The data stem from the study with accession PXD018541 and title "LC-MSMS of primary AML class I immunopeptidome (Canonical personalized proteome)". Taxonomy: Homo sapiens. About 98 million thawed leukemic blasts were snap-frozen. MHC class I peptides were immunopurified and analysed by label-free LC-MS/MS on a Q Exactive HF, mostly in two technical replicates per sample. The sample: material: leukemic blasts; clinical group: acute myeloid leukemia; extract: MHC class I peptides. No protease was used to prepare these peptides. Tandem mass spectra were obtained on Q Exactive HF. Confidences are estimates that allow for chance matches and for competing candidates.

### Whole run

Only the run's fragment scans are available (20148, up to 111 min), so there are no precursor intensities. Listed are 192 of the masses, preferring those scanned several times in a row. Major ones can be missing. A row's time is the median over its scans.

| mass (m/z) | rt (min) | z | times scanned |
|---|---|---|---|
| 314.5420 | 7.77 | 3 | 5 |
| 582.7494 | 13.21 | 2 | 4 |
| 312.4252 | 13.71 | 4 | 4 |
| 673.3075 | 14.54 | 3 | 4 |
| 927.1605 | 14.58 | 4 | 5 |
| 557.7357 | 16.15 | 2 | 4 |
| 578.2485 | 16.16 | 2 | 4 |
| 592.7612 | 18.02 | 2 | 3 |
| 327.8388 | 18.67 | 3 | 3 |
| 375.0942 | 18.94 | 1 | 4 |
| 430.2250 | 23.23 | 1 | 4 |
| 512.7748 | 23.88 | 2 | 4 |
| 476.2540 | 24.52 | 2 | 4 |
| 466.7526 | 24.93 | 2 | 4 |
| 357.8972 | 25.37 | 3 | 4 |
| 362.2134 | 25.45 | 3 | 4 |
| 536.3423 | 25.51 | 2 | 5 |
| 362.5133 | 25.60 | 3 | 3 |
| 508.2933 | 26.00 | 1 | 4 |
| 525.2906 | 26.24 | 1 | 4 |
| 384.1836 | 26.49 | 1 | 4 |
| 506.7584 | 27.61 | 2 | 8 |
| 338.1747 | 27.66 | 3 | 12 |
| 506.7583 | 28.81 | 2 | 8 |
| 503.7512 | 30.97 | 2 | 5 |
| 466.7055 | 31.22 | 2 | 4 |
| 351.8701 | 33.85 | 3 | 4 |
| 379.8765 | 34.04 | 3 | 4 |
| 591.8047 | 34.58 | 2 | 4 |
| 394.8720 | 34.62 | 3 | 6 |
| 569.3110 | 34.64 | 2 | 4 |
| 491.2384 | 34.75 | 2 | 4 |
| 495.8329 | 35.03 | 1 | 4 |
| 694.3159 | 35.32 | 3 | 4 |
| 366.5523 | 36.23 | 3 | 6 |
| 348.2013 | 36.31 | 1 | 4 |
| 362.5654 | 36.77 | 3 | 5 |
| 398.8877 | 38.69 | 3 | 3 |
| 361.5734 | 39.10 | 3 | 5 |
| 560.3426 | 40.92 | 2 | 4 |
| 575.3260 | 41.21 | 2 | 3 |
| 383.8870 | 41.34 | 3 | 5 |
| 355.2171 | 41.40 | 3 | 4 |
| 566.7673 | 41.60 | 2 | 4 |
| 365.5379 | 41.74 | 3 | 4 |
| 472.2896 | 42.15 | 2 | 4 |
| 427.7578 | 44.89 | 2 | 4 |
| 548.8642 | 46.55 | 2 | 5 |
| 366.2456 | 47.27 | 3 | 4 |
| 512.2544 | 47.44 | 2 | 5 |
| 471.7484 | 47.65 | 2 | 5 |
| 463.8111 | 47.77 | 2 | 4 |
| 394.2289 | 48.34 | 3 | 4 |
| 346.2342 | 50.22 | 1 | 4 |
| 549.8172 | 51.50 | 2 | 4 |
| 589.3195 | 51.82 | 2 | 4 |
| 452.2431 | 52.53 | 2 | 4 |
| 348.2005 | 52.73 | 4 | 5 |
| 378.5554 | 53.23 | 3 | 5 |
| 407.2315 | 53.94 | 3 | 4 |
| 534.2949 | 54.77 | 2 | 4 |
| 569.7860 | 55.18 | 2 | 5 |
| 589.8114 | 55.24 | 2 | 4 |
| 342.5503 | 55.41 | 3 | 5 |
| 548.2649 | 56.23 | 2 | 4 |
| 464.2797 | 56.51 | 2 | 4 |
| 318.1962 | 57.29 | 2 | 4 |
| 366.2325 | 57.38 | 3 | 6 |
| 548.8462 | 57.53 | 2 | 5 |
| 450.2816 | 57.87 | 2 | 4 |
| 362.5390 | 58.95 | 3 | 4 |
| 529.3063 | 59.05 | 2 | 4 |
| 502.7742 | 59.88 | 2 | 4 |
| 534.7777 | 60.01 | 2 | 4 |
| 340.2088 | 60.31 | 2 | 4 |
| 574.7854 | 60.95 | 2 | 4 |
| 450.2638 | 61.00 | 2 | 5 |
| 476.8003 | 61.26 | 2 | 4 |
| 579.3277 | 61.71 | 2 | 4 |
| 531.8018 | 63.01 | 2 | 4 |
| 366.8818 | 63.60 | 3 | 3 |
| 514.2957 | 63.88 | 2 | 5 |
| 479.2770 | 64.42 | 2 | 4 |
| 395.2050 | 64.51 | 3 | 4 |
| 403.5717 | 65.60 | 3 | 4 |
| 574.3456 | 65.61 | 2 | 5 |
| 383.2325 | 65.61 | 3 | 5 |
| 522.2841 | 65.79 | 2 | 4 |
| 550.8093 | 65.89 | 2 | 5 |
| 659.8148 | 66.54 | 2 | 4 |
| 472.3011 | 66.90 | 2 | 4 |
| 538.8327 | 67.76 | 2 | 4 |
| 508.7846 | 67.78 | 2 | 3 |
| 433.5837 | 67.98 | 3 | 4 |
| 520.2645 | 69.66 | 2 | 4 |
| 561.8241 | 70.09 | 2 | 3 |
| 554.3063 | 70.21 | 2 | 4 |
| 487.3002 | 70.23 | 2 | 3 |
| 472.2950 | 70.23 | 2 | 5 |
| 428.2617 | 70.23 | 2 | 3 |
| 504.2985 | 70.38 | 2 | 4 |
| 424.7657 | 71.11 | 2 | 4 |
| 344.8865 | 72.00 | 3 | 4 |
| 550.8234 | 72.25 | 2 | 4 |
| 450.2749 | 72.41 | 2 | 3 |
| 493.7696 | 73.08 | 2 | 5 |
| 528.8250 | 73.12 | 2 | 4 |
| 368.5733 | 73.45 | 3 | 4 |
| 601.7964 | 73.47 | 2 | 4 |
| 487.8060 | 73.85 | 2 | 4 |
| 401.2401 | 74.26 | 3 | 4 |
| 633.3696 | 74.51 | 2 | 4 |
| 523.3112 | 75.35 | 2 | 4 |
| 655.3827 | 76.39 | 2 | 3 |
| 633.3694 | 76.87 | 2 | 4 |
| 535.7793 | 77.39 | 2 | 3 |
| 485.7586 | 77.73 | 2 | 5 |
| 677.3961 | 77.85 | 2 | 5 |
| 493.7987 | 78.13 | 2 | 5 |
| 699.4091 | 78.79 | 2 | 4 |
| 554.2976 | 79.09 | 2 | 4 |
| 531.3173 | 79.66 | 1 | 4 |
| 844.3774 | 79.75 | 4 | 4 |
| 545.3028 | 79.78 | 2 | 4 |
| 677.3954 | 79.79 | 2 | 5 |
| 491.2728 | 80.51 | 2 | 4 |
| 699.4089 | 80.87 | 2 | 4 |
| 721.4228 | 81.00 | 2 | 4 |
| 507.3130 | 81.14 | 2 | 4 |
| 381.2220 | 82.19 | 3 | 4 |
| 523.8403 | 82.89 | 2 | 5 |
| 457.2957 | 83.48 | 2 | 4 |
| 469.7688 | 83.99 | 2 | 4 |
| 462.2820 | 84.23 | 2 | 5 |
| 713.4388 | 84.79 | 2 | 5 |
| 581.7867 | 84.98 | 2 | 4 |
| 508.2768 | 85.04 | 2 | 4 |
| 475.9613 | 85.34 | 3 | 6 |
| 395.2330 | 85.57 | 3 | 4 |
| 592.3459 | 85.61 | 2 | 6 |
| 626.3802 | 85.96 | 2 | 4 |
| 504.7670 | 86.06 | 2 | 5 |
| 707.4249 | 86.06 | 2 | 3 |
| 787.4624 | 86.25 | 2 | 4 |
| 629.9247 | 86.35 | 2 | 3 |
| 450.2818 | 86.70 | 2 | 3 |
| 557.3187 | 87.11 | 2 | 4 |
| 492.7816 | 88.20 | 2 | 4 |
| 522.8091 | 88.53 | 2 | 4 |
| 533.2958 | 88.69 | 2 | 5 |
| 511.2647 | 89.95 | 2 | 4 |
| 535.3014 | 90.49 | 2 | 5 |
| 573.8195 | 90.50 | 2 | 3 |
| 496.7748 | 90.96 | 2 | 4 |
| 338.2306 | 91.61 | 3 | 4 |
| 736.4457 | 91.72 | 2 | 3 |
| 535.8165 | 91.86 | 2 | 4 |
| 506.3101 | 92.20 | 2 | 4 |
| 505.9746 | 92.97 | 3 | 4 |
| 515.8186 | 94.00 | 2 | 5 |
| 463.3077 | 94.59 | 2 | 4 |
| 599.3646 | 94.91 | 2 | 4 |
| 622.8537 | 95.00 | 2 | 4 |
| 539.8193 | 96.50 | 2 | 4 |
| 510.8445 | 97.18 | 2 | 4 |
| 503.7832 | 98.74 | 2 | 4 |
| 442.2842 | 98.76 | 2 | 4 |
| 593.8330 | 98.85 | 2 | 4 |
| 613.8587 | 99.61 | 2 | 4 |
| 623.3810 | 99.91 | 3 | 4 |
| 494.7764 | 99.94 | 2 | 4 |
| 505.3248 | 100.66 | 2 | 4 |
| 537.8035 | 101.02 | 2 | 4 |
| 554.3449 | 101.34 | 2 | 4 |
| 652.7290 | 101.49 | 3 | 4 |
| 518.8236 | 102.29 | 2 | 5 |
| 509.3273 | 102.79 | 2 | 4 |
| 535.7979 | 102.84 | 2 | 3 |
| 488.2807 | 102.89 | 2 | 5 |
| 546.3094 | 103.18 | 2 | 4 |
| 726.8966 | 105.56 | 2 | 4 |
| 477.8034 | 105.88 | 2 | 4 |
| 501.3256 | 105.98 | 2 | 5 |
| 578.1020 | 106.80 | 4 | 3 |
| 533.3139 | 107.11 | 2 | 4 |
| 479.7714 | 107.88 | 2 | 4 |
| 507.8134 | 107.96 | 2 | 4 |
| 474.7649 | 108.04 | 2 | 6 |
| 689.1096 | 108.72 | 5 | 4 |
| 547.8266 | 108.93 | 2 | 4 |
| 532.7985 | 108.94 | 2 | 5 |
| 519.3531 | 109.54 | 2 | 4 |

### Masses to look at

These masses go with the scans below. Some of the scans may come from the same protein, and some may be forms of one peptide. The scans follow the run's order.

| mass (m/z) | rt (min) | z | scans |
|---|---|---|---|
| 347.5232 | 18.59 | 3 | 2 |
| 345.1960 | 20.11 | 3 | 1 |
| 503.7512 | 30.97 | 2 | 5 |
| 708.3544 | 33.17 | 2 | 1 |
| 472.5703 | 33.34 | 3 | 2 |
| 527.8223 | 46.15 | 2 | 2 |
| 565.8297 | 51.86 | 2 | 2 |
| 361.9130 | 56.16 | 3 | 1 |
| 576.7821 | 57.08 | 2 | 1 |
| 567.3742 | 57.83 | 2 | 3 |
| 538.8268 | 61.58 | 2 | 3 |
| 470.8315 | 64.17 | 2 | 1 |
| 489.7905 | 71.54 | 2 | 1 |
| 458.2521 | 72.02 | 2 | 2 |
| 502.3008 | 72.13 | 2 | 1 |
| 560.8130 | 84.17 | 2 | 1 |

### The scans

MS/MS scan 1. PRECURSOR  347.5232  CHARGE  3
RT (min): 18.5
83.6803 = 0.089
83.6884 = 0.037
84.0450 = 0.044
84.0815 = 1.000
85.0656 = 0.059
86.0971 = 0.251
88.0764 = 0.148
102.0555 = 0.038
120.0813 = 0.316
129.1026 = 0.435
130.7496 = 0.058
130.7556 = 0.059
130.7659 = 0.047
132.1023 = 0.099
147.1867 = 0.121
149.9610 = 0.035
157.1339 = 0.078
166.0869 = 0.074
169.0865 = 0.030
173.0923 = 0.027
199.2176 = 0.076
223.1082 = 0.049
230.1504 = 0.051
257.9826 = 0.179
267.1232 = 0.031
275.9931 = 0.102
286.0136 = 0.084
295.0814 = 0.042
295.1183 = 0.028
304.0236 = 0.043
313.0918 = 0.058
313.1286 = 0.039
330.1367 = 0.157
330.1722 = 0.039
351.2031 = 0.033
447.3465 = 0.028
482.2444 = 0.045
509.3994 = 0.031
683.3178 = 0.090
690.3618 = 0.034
Ions assigned:
84.08 → imm(K-17)
120.08 → imm(F)
166.09 → y_1
223.11 → y_2
230.15 → b_2
351.20 → y_3
482.24 → y_4
683.32 → y_6
690.36 → b_6
Match: KTKSNMKGF
Confidence in the match: 99%
Protein: Casein kinase I isoform alpha (CSNK1A1, P48729)

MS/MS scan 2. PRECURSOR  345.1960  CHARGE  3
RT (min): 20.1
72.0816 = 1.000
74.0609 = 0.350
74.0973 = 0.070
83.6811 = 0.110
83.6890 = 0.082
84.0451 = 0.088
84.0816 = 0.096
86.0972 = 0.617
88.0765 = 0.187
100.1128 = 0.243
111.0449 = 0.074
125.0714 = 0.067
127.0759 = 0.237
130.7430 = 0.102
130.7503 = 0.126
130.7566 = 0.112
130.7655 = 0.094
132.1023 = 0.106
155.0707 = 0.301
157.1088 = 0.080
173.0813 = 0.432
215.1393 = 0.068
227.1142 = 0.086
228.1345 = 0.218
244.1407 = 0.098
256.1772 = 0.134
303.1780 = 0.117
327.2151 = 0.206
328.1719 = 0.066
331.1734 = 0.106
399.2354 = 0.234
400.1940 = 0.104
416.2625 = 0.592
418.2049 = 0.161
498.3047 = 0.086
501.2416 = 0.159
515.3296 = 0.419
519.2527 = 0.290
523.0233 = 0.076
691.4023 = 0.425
Ions assigned:
72.08 → imm(V)
74.06 → imm(T)
84.05 → imm(Q-17)
86.10 → imm(L/I)
132.10 → y_1
227.11 → b_2-17
244.14 → b_2
256.18 → int. VR
303.18 → a_3
331.17 → b_3
399.24 → y_3-17
400.19 → b_4-18
416.26 → y_3
418.20 → b_4
498.30 → y_4-17
501.24 → b_5-18
515.33 → y_4
519.25 → b_5
Match: SRSSTVRQI
Confidence in the match: 99%
Protein: DDB1- and CUL4-associated factor 1 (DCAF1, Q9Y4B6)

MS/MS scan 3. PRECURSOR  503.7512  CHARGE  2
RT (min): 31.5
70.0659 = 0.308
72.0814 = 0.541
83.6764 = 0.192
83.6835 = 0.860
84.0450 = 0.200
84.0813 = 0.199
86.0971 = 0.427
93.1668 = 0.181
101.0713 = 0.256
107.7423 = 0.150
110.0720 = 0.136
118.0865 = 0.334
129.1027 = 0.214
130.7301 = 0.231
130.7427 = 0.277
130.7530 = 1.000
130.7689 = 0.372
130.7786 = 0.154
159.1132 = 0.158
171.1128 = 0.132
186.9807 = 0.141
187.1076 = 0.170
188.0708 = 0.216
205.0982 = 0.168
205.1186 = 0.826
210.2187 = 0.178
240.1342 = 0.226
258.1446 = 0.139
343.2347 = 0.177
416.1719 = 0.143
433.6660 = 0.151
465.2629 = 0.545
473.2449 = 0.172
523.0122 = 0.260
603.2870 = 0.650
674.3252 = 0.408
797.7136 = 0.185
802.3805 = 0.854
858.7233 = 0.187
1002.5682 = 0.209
Ions assigned: -
Match: not identified

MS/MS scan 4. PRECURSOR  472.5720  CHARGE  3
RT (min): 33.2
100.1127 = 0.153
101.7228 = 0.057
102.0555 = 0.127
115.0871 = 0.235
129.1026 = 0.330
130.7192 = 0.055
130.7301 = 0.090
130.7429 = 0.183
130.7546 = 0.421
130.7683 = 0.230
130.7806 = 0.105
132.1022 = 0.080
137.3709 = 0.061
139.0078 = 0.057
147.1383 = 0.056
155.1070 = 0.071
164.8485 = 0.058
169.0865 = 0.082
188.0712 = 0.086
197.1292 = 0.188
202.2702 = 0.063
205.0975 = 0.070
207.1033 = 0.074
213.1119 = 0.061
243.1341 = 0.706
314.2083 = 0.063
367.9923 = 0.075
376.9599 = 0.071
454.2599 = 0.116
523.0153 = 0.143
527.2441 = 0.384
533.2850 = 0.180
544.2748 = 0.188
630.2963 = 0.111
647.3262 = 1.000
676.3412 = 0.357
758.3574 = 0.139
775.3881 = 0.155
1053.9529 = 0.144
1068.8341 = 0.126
Ions assigned:
102.06 → imm(E)
205.10 → y_1
207.10 → b_4-17^2+
527.24 → b_5-17
533.29 → y_4
544.27 → b_5
630.30 → y_5-17
647.33 → y_5
758.36 → y_6-17
775.39 → y_6
Match: KTAENPQNTRAW
Confidence in the match: 90%
Protein: HSPB1-associated protein 1 (HSPBAP1, Q96EW2)

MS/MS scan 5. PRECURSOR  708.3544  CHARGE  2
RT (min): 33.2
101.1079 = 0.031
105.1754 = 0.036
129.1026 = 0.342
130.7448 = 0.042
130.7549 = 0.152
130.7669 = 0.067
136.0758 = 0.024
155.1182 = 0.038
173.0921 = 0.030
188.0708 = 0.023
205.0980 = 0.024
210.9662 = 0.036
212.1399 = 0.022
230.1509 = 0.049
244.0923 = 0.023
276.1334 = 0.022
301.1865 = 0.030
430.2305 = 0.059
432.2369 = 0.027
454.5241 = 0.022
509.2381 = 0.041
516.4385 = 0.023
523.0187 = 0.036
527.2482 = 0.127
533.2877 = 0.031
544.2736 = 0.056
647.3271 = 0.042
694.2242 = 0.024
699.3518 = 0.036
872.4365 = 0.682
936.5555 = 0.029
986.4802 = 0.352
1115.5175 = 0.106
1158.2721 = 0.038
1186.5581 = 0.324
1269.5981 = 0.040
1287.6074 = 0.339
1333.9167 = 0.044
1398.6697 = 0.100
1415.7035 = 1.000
Same neutral mass as scan 4, in a different charge state and at about the same time. Shared peaks include that scan's b_5, y_1, y_4 and y_5.
Ions assigned:
101.11 → a_1
173.09 → int. TA
205.10 → y_1
212.14 → b_2-18
230.15 → b_2
244.09 → int. EN
276.13 → y_2
301.19 → b_3
430.23 → b_4
432.24 → y_3
527.25 → b_5-17
533.29 → y_4
544.27 → b_5
647.33 → y_5
699.35 → parent-18^2+
872.44 → y_7
986.48 → y_8
1115.52 → y_9
1186.56 → y_10
1269.60 → y_11-18
1287.61 → y_11
1415.70 → parent
Match: KTAENPQNTRAW
Confidence in the match: 99%
Protein: HSPB1-associated protein 1 (HSPBAP1, Q96EW2)

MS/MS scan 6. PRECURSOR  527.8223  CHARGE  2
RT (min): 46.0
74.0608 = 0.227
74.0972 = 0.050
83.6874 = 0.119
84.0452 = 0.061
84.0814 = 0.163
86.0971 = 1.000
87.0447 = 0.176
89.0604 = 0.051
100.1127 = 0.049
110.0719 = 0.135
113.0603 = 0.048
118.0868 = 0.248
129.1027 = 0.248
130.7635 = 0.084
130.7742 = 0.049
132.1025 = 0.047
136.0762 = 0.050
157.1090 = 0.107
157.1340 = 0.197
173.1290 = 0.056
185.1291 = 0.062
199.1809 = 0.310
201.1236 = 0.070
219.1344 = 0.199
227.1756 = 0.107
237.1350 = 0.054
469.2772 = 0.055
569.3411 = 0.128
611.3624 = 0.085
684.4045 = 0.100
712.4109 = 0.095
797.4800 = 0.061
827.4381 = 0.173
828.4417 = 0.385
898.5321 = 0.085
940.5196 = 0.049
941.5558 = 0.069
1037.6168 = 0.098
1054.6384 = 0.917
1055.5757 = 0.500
Ions assigned:
74.06 → imm(T)
86.10 → imm(L/I)
132.10 → y_1
469.28 → y_4-17
569.34 → b_5
684.40 → y_6
797.48 → y_7
898.53 → y_8
1054.64 → parent
Match: RTLPTPRTL
Confidence in the match: 99%
Protein: Cardiolipin synthase (CMP-forming) (CRLS1, Q9UJA2)

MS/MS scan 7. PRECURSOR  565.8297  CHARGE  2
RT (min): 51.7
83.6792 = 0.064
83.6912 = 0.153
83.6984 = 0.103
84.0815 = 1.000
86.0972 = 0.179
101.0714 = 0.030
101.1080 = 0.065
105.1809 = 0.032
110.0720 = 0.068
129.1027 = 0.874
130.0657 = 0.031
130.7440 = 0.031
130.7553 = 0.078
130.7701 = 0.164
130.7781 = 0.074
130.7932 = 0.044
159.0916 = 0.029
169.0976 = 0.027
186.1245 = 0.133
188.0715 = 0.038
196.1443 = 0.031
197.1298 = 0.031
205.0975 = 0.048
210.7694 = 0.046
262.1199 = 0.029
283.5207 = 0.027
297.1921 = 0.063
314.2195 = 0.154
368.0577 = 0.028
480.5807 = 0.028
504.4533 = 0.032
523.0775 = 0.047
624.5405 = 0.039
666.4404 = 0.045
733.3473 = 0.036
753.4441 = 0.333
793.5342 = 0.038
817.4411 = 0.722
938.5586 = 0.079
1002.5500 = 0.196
Ions assigned:
84.08 → imm(K-17)
86.10 → imm(L/I)
101.11 → a_1
159.09 → imm(W)
169.10 → b_2-17
186.12 → b_2
205.10 → y_1
297.19 → b_3-17
314.22 → b_3
666.44 → b_6
753.44 → y_6-64
817.44 → y_6
938.56 → y_8-64
1002.55 → y_8
Match: KGKPVRIM[+15.9949]W
Confidence in the match: 99%
Protein: Polyadenylate-binding protein 1 (PABPC1, P11940) (or a close relative)

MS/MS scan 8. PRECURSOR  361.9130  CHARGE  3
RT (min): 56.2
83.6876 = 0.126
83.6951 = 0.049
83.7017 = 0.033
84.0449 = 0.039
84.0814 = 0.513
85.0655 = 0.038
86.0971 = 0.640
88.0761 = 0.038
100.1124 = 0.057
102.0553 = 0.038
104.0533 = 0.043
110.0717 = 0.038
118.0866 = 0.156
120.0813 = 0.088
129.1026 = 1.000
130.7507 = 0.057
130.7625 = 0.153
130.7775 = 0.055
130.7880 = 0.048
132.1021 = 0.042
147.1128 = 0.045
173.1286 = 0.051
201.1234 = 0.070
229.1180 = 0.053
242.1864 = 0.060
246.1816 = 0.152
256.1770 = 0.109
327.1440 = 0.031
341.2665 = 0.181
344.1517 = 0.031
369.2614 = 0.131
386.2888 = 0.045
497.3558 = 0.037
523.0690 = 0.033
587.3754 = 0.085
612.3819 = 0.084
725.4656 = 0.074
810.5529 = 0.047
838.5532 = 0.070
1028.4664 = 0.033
Ions assigned:
84.08 → imm(K-17)
86.10 → imm(L/I)
118.09 → y_1
246.18 → y_2
256.18 → b_2
341.27 → a_3
369.26 → b_3
497.36 → b_4
587.38 → y_5
612.38 → b_5
725.47 → b_6
810.55 → y_7-18
838.55 → b_7
Match: RVIKDLIKV
Confidence in the match: 99%
Protein: Tumor necrosis factor alpha-induced protein 8-like protein 2 (TNFAIP8L2, Q6P589)

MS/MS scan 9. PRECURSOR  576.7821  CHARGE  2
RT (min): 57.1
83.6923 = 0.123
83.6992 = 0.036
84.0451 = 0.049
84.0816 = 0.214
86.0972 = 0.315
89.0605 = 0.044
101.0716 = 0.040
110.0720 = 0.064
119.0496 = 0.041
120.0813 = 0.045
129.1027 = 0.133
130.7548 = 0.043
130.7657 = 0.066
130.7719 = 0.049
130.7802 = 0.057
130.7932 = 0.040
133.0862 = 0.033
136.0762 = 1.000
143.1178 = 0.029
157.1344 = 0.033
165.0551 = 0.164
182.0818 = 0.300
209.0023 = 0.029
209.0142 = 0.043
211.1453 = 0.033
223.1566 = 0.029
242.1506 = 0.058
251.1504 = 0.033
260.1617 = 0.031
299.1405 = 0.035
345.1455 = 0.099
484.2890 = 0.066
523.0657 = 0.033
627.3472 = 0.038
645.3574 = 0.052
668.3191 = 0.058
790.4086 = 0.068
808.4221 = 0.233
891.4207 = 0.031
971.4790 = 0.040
Ions assigned:
84.05 → imm(Q-17)
84.08 → imm(K-17)
86.10 → imm(L/I)
101.07 → imm(Q)
136.08 → imm(Y)
182.08 → y_1
242.15 → int. QL
345.15 → y_2
627.35 → b_6-18
645.36 → b_6
790.41 → b_7-18
808.42 → b_7
971.48 → b_8
Match: KTSQLSYYY
Confidence in the match: 90%
Protein: Arginyl-tRNA--protein transferase 1 (ATE1, O95260)

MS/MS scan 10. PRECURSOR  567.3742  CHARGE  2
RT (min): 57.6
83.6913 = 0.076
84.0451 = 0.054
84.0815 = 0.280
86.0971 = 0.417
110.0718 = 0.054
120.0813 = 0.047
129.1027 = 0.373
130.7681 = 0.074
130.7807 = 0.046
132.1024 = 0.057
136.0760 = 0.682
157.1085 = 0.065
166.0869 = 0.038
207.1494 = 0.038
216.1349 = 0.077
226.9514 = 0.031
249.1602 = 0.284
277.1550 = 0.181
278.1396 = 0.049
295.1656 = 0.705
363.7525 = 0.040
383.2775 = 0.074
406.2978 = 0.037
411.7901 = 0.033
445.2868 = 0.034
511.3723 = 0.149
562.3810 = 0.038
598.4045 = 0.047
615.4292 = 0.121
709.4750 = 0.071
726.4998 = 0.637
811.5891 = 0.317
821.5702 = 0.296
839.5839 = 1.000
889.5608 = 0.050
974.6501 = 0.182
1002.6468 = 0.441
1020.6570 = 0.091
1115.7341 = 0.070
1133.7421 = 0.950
Ions assigned:
84.08 → imm(K-17)
86.10 → imm(L/I)
132.10 → y_1
136.08 → imm(Y)
216.13 → int. KS
277.16 → y_2-18
295.17 → y_2
363.75 → b_6^2+
383.28 → b_3
511.37 → b_4
598.40 → b_5
709.48 → b_6-17
726.50 → b_6
811.59 → a_7
821.57 → b_7-18
839.58 → b_7
974.65 → a_8
1002.65 → b_8
1133.74 → parent
Match: RLLKSKLYL
Confidence in the match: 99%
Protein: Microsomal glutathione S-transferase 1 (MGST1, P10620)

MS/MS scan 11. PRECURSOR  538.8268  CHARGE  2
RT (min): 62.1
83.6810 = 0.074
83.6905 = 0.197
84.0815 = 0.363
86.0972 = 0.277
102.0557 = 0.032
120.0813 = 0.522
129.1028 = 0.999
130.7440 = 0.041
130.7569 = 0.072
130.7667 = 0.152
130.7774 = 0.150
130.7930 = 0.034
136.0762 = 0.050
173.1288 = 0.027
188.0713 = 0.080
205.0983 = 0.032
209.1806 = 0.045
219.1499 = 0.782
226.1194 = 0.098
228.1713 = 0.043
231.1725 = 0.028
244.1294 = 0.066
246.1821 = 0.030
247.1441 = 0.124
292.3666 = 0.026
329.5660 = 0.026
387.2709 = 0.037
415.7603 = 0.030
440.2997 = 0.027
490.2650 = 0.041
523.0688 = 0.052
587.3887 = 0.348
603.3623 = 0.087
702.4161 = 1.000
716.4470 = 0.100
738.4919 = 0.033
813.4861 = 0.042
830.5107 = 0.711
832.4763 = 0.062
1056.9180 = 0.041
Ions assigned:
84.08 → imm(K-17)
86.10 → imm(L/I)
120.08 → imm(F)
219.15 → a_2
228.17 → int. VK
231.17 → y_2
244.13 → int. KD
247.14 → b_2
387.27 → y_3
415.76 → y_7^2+
490.27 → b_4
587.39 → y_5
702.42 → y_6
813.49 → y_7-17
830.51 → y_7
Match: FVKDSIRLV
Confidence in the match: 99%
Protein: Protein transport protein Sec61 subunit gamma (SEC61G, P60059)

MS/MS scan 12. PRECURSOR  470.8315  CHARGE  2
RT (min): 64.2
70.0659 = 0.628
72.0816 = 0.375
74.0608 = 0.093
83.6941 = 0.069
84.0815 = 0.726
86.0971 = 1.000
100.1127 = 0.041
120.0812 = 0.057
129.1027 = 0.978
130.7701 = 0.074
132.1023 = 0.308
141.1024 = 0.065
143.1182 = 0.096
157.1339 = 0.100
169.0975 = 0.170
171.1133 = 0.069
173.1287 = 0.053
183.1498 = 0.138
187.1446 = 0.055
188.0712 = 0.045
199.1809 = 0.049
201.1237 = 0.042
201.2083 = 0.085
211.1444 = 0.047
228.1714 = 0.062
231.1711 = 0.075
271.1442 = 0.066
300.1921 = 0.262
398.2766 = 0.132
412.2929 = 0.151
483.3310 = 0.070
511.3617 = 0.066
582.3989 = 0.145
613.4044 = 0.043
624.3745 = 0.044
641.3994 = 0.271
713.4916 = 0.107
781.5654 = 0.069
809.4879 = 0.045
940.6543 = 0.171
Ions assigned:
72.08 → imm(V)
84.08 → imm(K-17)
86.10 → imm(L/I)
132.10 → y_1
211.14 → b_2-17
228.17 → b_2
231.17 → y_2
398.28 → int. KVAV
412.29 → b_4
713.49 → y_7
940.65 → parent
Match: KVAIKVAVL
Confidence in the match: 90%
Other possibilities: VKVALKLGL, 10%
More than one peptide fits the precursor and some of the fragments.
Protein: Tumor necrosis factor alpha-induced protein 8-like protein 2 (TNFAIP8L2, Q6P589)

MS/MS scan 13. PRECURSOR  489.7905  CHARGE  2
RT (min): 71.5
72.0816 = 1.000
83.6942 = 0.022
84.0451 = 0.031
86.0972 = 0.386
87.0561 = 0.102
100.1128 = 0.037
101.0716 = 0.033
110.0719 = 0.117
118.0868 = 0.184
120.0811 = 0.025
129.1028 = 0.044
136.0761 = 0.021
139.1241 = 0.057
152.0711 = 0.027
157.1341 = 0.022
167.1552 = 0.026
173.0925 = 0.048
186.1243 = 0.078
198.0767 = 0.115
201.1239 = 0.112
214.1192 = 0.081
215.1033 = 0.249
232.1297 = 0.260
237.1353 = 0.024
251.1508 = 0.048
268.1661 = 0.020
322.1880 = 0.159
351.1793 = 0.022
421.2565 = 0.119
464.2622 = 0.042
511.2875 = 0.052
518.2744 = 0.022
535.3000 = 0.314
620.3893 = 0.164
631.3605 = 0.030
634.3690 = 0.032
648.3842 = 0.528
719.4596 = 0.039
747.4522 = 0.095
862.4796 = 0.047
Ions assigned:
72.08 → imm(V)
86.10 → imm(L/I)
87.06 → imm(N)
110.07 → imm(H)
118.09 → y_1
157.13 → a_2
214.12 → y_2-18
215.10 → y_2-17
232.13 → y_2
237.14 → int. HV
251.15 → int. LH
322.19 → b_3
351.18 → int. HVN
421.26 → b_4
464.26 → int. LHVN
518.27 → b_5-17
535.30 → b_5
620.39 → a_6
631.36 → b_6-17
648.38 → b_6
719.46 → a_7
747.45 → b_7
Match: ALHVNIVNV
Confidence in the match: 99%
Protein: Transcriptional activator Myb (MYB, P10242)

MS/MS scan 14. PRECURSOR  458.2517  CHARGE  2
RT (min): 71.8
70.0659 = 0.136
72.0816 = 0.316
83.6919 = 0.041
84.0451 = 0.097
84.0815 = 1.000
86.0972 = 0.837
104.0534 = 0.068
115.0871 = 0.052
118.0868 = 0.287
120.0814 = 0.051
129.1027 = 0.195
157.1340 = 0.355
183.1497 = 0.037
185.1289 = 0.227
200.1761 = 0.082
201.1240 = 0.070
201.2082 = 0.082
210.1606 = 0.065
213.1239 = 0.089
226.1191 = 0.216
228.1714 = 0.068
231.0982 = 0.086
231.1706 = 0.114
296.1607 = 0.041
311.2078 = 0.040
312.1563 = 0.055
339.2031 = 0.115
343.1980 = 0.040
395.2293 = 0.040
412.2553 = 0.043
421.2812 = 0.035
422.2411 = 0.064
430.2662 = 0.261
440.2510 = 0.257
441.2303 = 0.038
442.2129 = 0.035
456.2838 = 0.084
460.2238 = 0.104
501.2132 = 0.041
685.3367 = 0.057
Ions assigned:
70.07 → imm(P)
72.08 → imm(V)
84.05 → imm(Q-17)
86.10 → imm(L/I)
104.05 → imm(M)
118.09 → y_1
157.13 → a_2
185.13 → b_2
226.12 → int. PQ
231.17 → y_2
339.20 → int. PQL
442.21 → b_5-18
456.28 → y_4
460.22 → b_5
685.34 → b_7
Match: ALMGSPQLV
Confidence in the match: 98%
Protein: Junction plakoglobin (JUP, P14923)

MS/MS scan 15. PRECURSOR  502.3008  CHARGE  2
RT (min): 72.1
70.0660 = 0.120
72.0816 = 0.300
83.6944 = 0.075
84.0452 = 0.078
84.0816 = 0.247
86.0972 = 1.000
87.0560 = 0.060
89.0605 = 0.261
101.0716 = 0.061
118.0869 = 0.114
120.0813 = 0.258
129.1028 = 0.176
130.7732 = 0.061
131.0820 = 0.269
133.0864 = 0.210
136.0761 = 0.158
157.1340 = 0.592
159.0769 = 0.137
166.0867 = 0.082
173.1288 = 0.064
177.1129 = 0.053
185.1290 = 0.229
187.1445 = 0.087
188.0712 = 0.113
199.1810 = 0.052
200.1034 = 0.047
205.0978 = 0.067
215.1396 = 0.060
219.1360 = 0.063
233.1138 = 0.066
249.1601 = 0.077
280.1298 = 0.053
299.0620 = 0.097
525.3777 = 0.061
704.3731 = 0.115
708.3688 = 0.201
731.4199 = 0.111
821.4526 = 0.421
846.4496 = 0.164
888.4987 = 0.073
Ions assigned:
72.08 → imm(V)
84.05 → imm(Q-17)
84.08 → imm(K-17)
86.10 → imm(L/I)
87.06 → imm(N)
101.07 → imm(Q)
120.08 → imm(F)
166.09 → y_1
280.13 → y_2
525.38 → b_5
Match: KVLAIAQNF
Confidence in the match: 90%
Protein: Large ribosomal subunit protein uL14m (MRPL14, Q6P1L8)

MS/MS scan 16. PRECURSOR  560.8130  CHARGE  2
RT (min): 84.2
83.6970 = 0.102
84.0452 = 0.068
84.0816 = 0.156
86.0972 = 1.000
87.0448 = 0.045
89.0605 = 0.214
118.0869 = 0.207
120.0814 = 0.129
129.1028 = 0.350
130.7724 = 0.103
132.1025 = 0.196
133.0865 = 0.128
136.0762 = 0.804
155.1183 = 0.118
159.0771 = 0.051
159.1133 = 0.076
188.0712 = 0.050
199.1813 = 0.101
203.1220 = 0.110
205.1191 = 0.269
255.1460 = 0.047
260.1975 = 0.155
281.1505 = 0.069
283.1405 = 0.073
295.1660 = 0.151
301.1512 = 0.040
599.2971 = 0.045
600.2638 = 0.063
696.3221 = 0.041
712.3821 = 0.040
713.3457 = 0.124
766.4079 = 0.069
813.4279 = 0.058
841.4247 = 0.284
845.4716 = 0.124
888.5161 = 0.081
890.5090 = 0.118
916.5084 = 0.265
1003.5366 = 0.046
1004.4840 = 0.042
Ions assigned:
86.10 → imm(L/I)
118.09 → y_1
120.08 → imm(F)
203.12 → a_2
205.12 → y_2
845.47 → b_7
888.52 → a_8
890.51 → y_8
916.51 → b_8
1003.54 → b_9
Match: VMFRTPLASV
Confidence in the match: 90%
Protein: F-box only protein 5 (FBXO5, Q9UKT4)

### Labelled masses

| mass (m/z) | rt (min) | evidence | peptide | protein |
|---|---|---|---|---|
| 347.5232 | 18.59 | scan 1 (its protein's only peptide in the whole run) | KTKSNMKGF | CSNK1A1 (rests on one peptide) |
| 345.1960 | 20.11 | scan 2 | SRSSTVRQI | DCAF1 |
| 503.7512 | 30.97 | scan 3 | unknown | - |
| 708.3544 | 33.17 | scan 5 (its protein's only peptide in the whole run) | KTAENPQNTRAW | HSPBAP1 (rests on one peptide) |
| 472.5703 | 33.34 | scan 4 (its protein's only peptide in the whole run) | KTAENPQNTRAW | HSPBAP1 (rests on one peptide) |
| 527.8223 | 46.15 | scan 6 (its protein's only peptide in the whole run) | RTLPTPRTL | CRLS1 (rests on one peptide) |
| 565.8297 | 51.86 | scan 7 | KGKPVRIM[+15.9949]W | PABPC1 (or a close relative) |
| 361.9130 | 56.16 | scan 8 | RVIKDLIKV | TNFAIP8L2 |
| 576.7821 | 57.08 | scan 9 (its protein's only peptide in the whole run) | KTSQLSYYY | ATE1 (rests on one peptide) |
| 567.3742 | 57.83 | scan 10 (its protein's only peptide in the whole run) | RLLKSKLYL | MGST1 (rests on one peptide) |
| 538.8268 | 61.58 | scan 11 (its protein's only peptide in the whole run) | FVKDSIRLV | SEC61G (rests on one peptide) |
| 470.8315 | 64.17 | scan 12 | KVAIKVAVL | TNFAIP8L2 |
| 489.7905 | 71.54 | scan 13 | ALHVNIVNV | MYB |
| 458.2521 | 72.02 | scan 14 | ALMGSPQLV | JUP |
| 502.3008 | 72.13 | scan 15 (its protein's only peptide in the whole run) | KVLAIAQNF | MRPL14 (rests on one peptide) |
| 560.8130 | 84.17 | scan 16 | VMFRTPLASV | FBXO5 |

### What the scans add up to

- Scans 8 and 12: 2 peptides of Tumor necrosis factor alpha-induced protein 8-like protein 2 (TNFAIP8L2, Q6P589). These scans cover residues 58-73 of its 184 residues.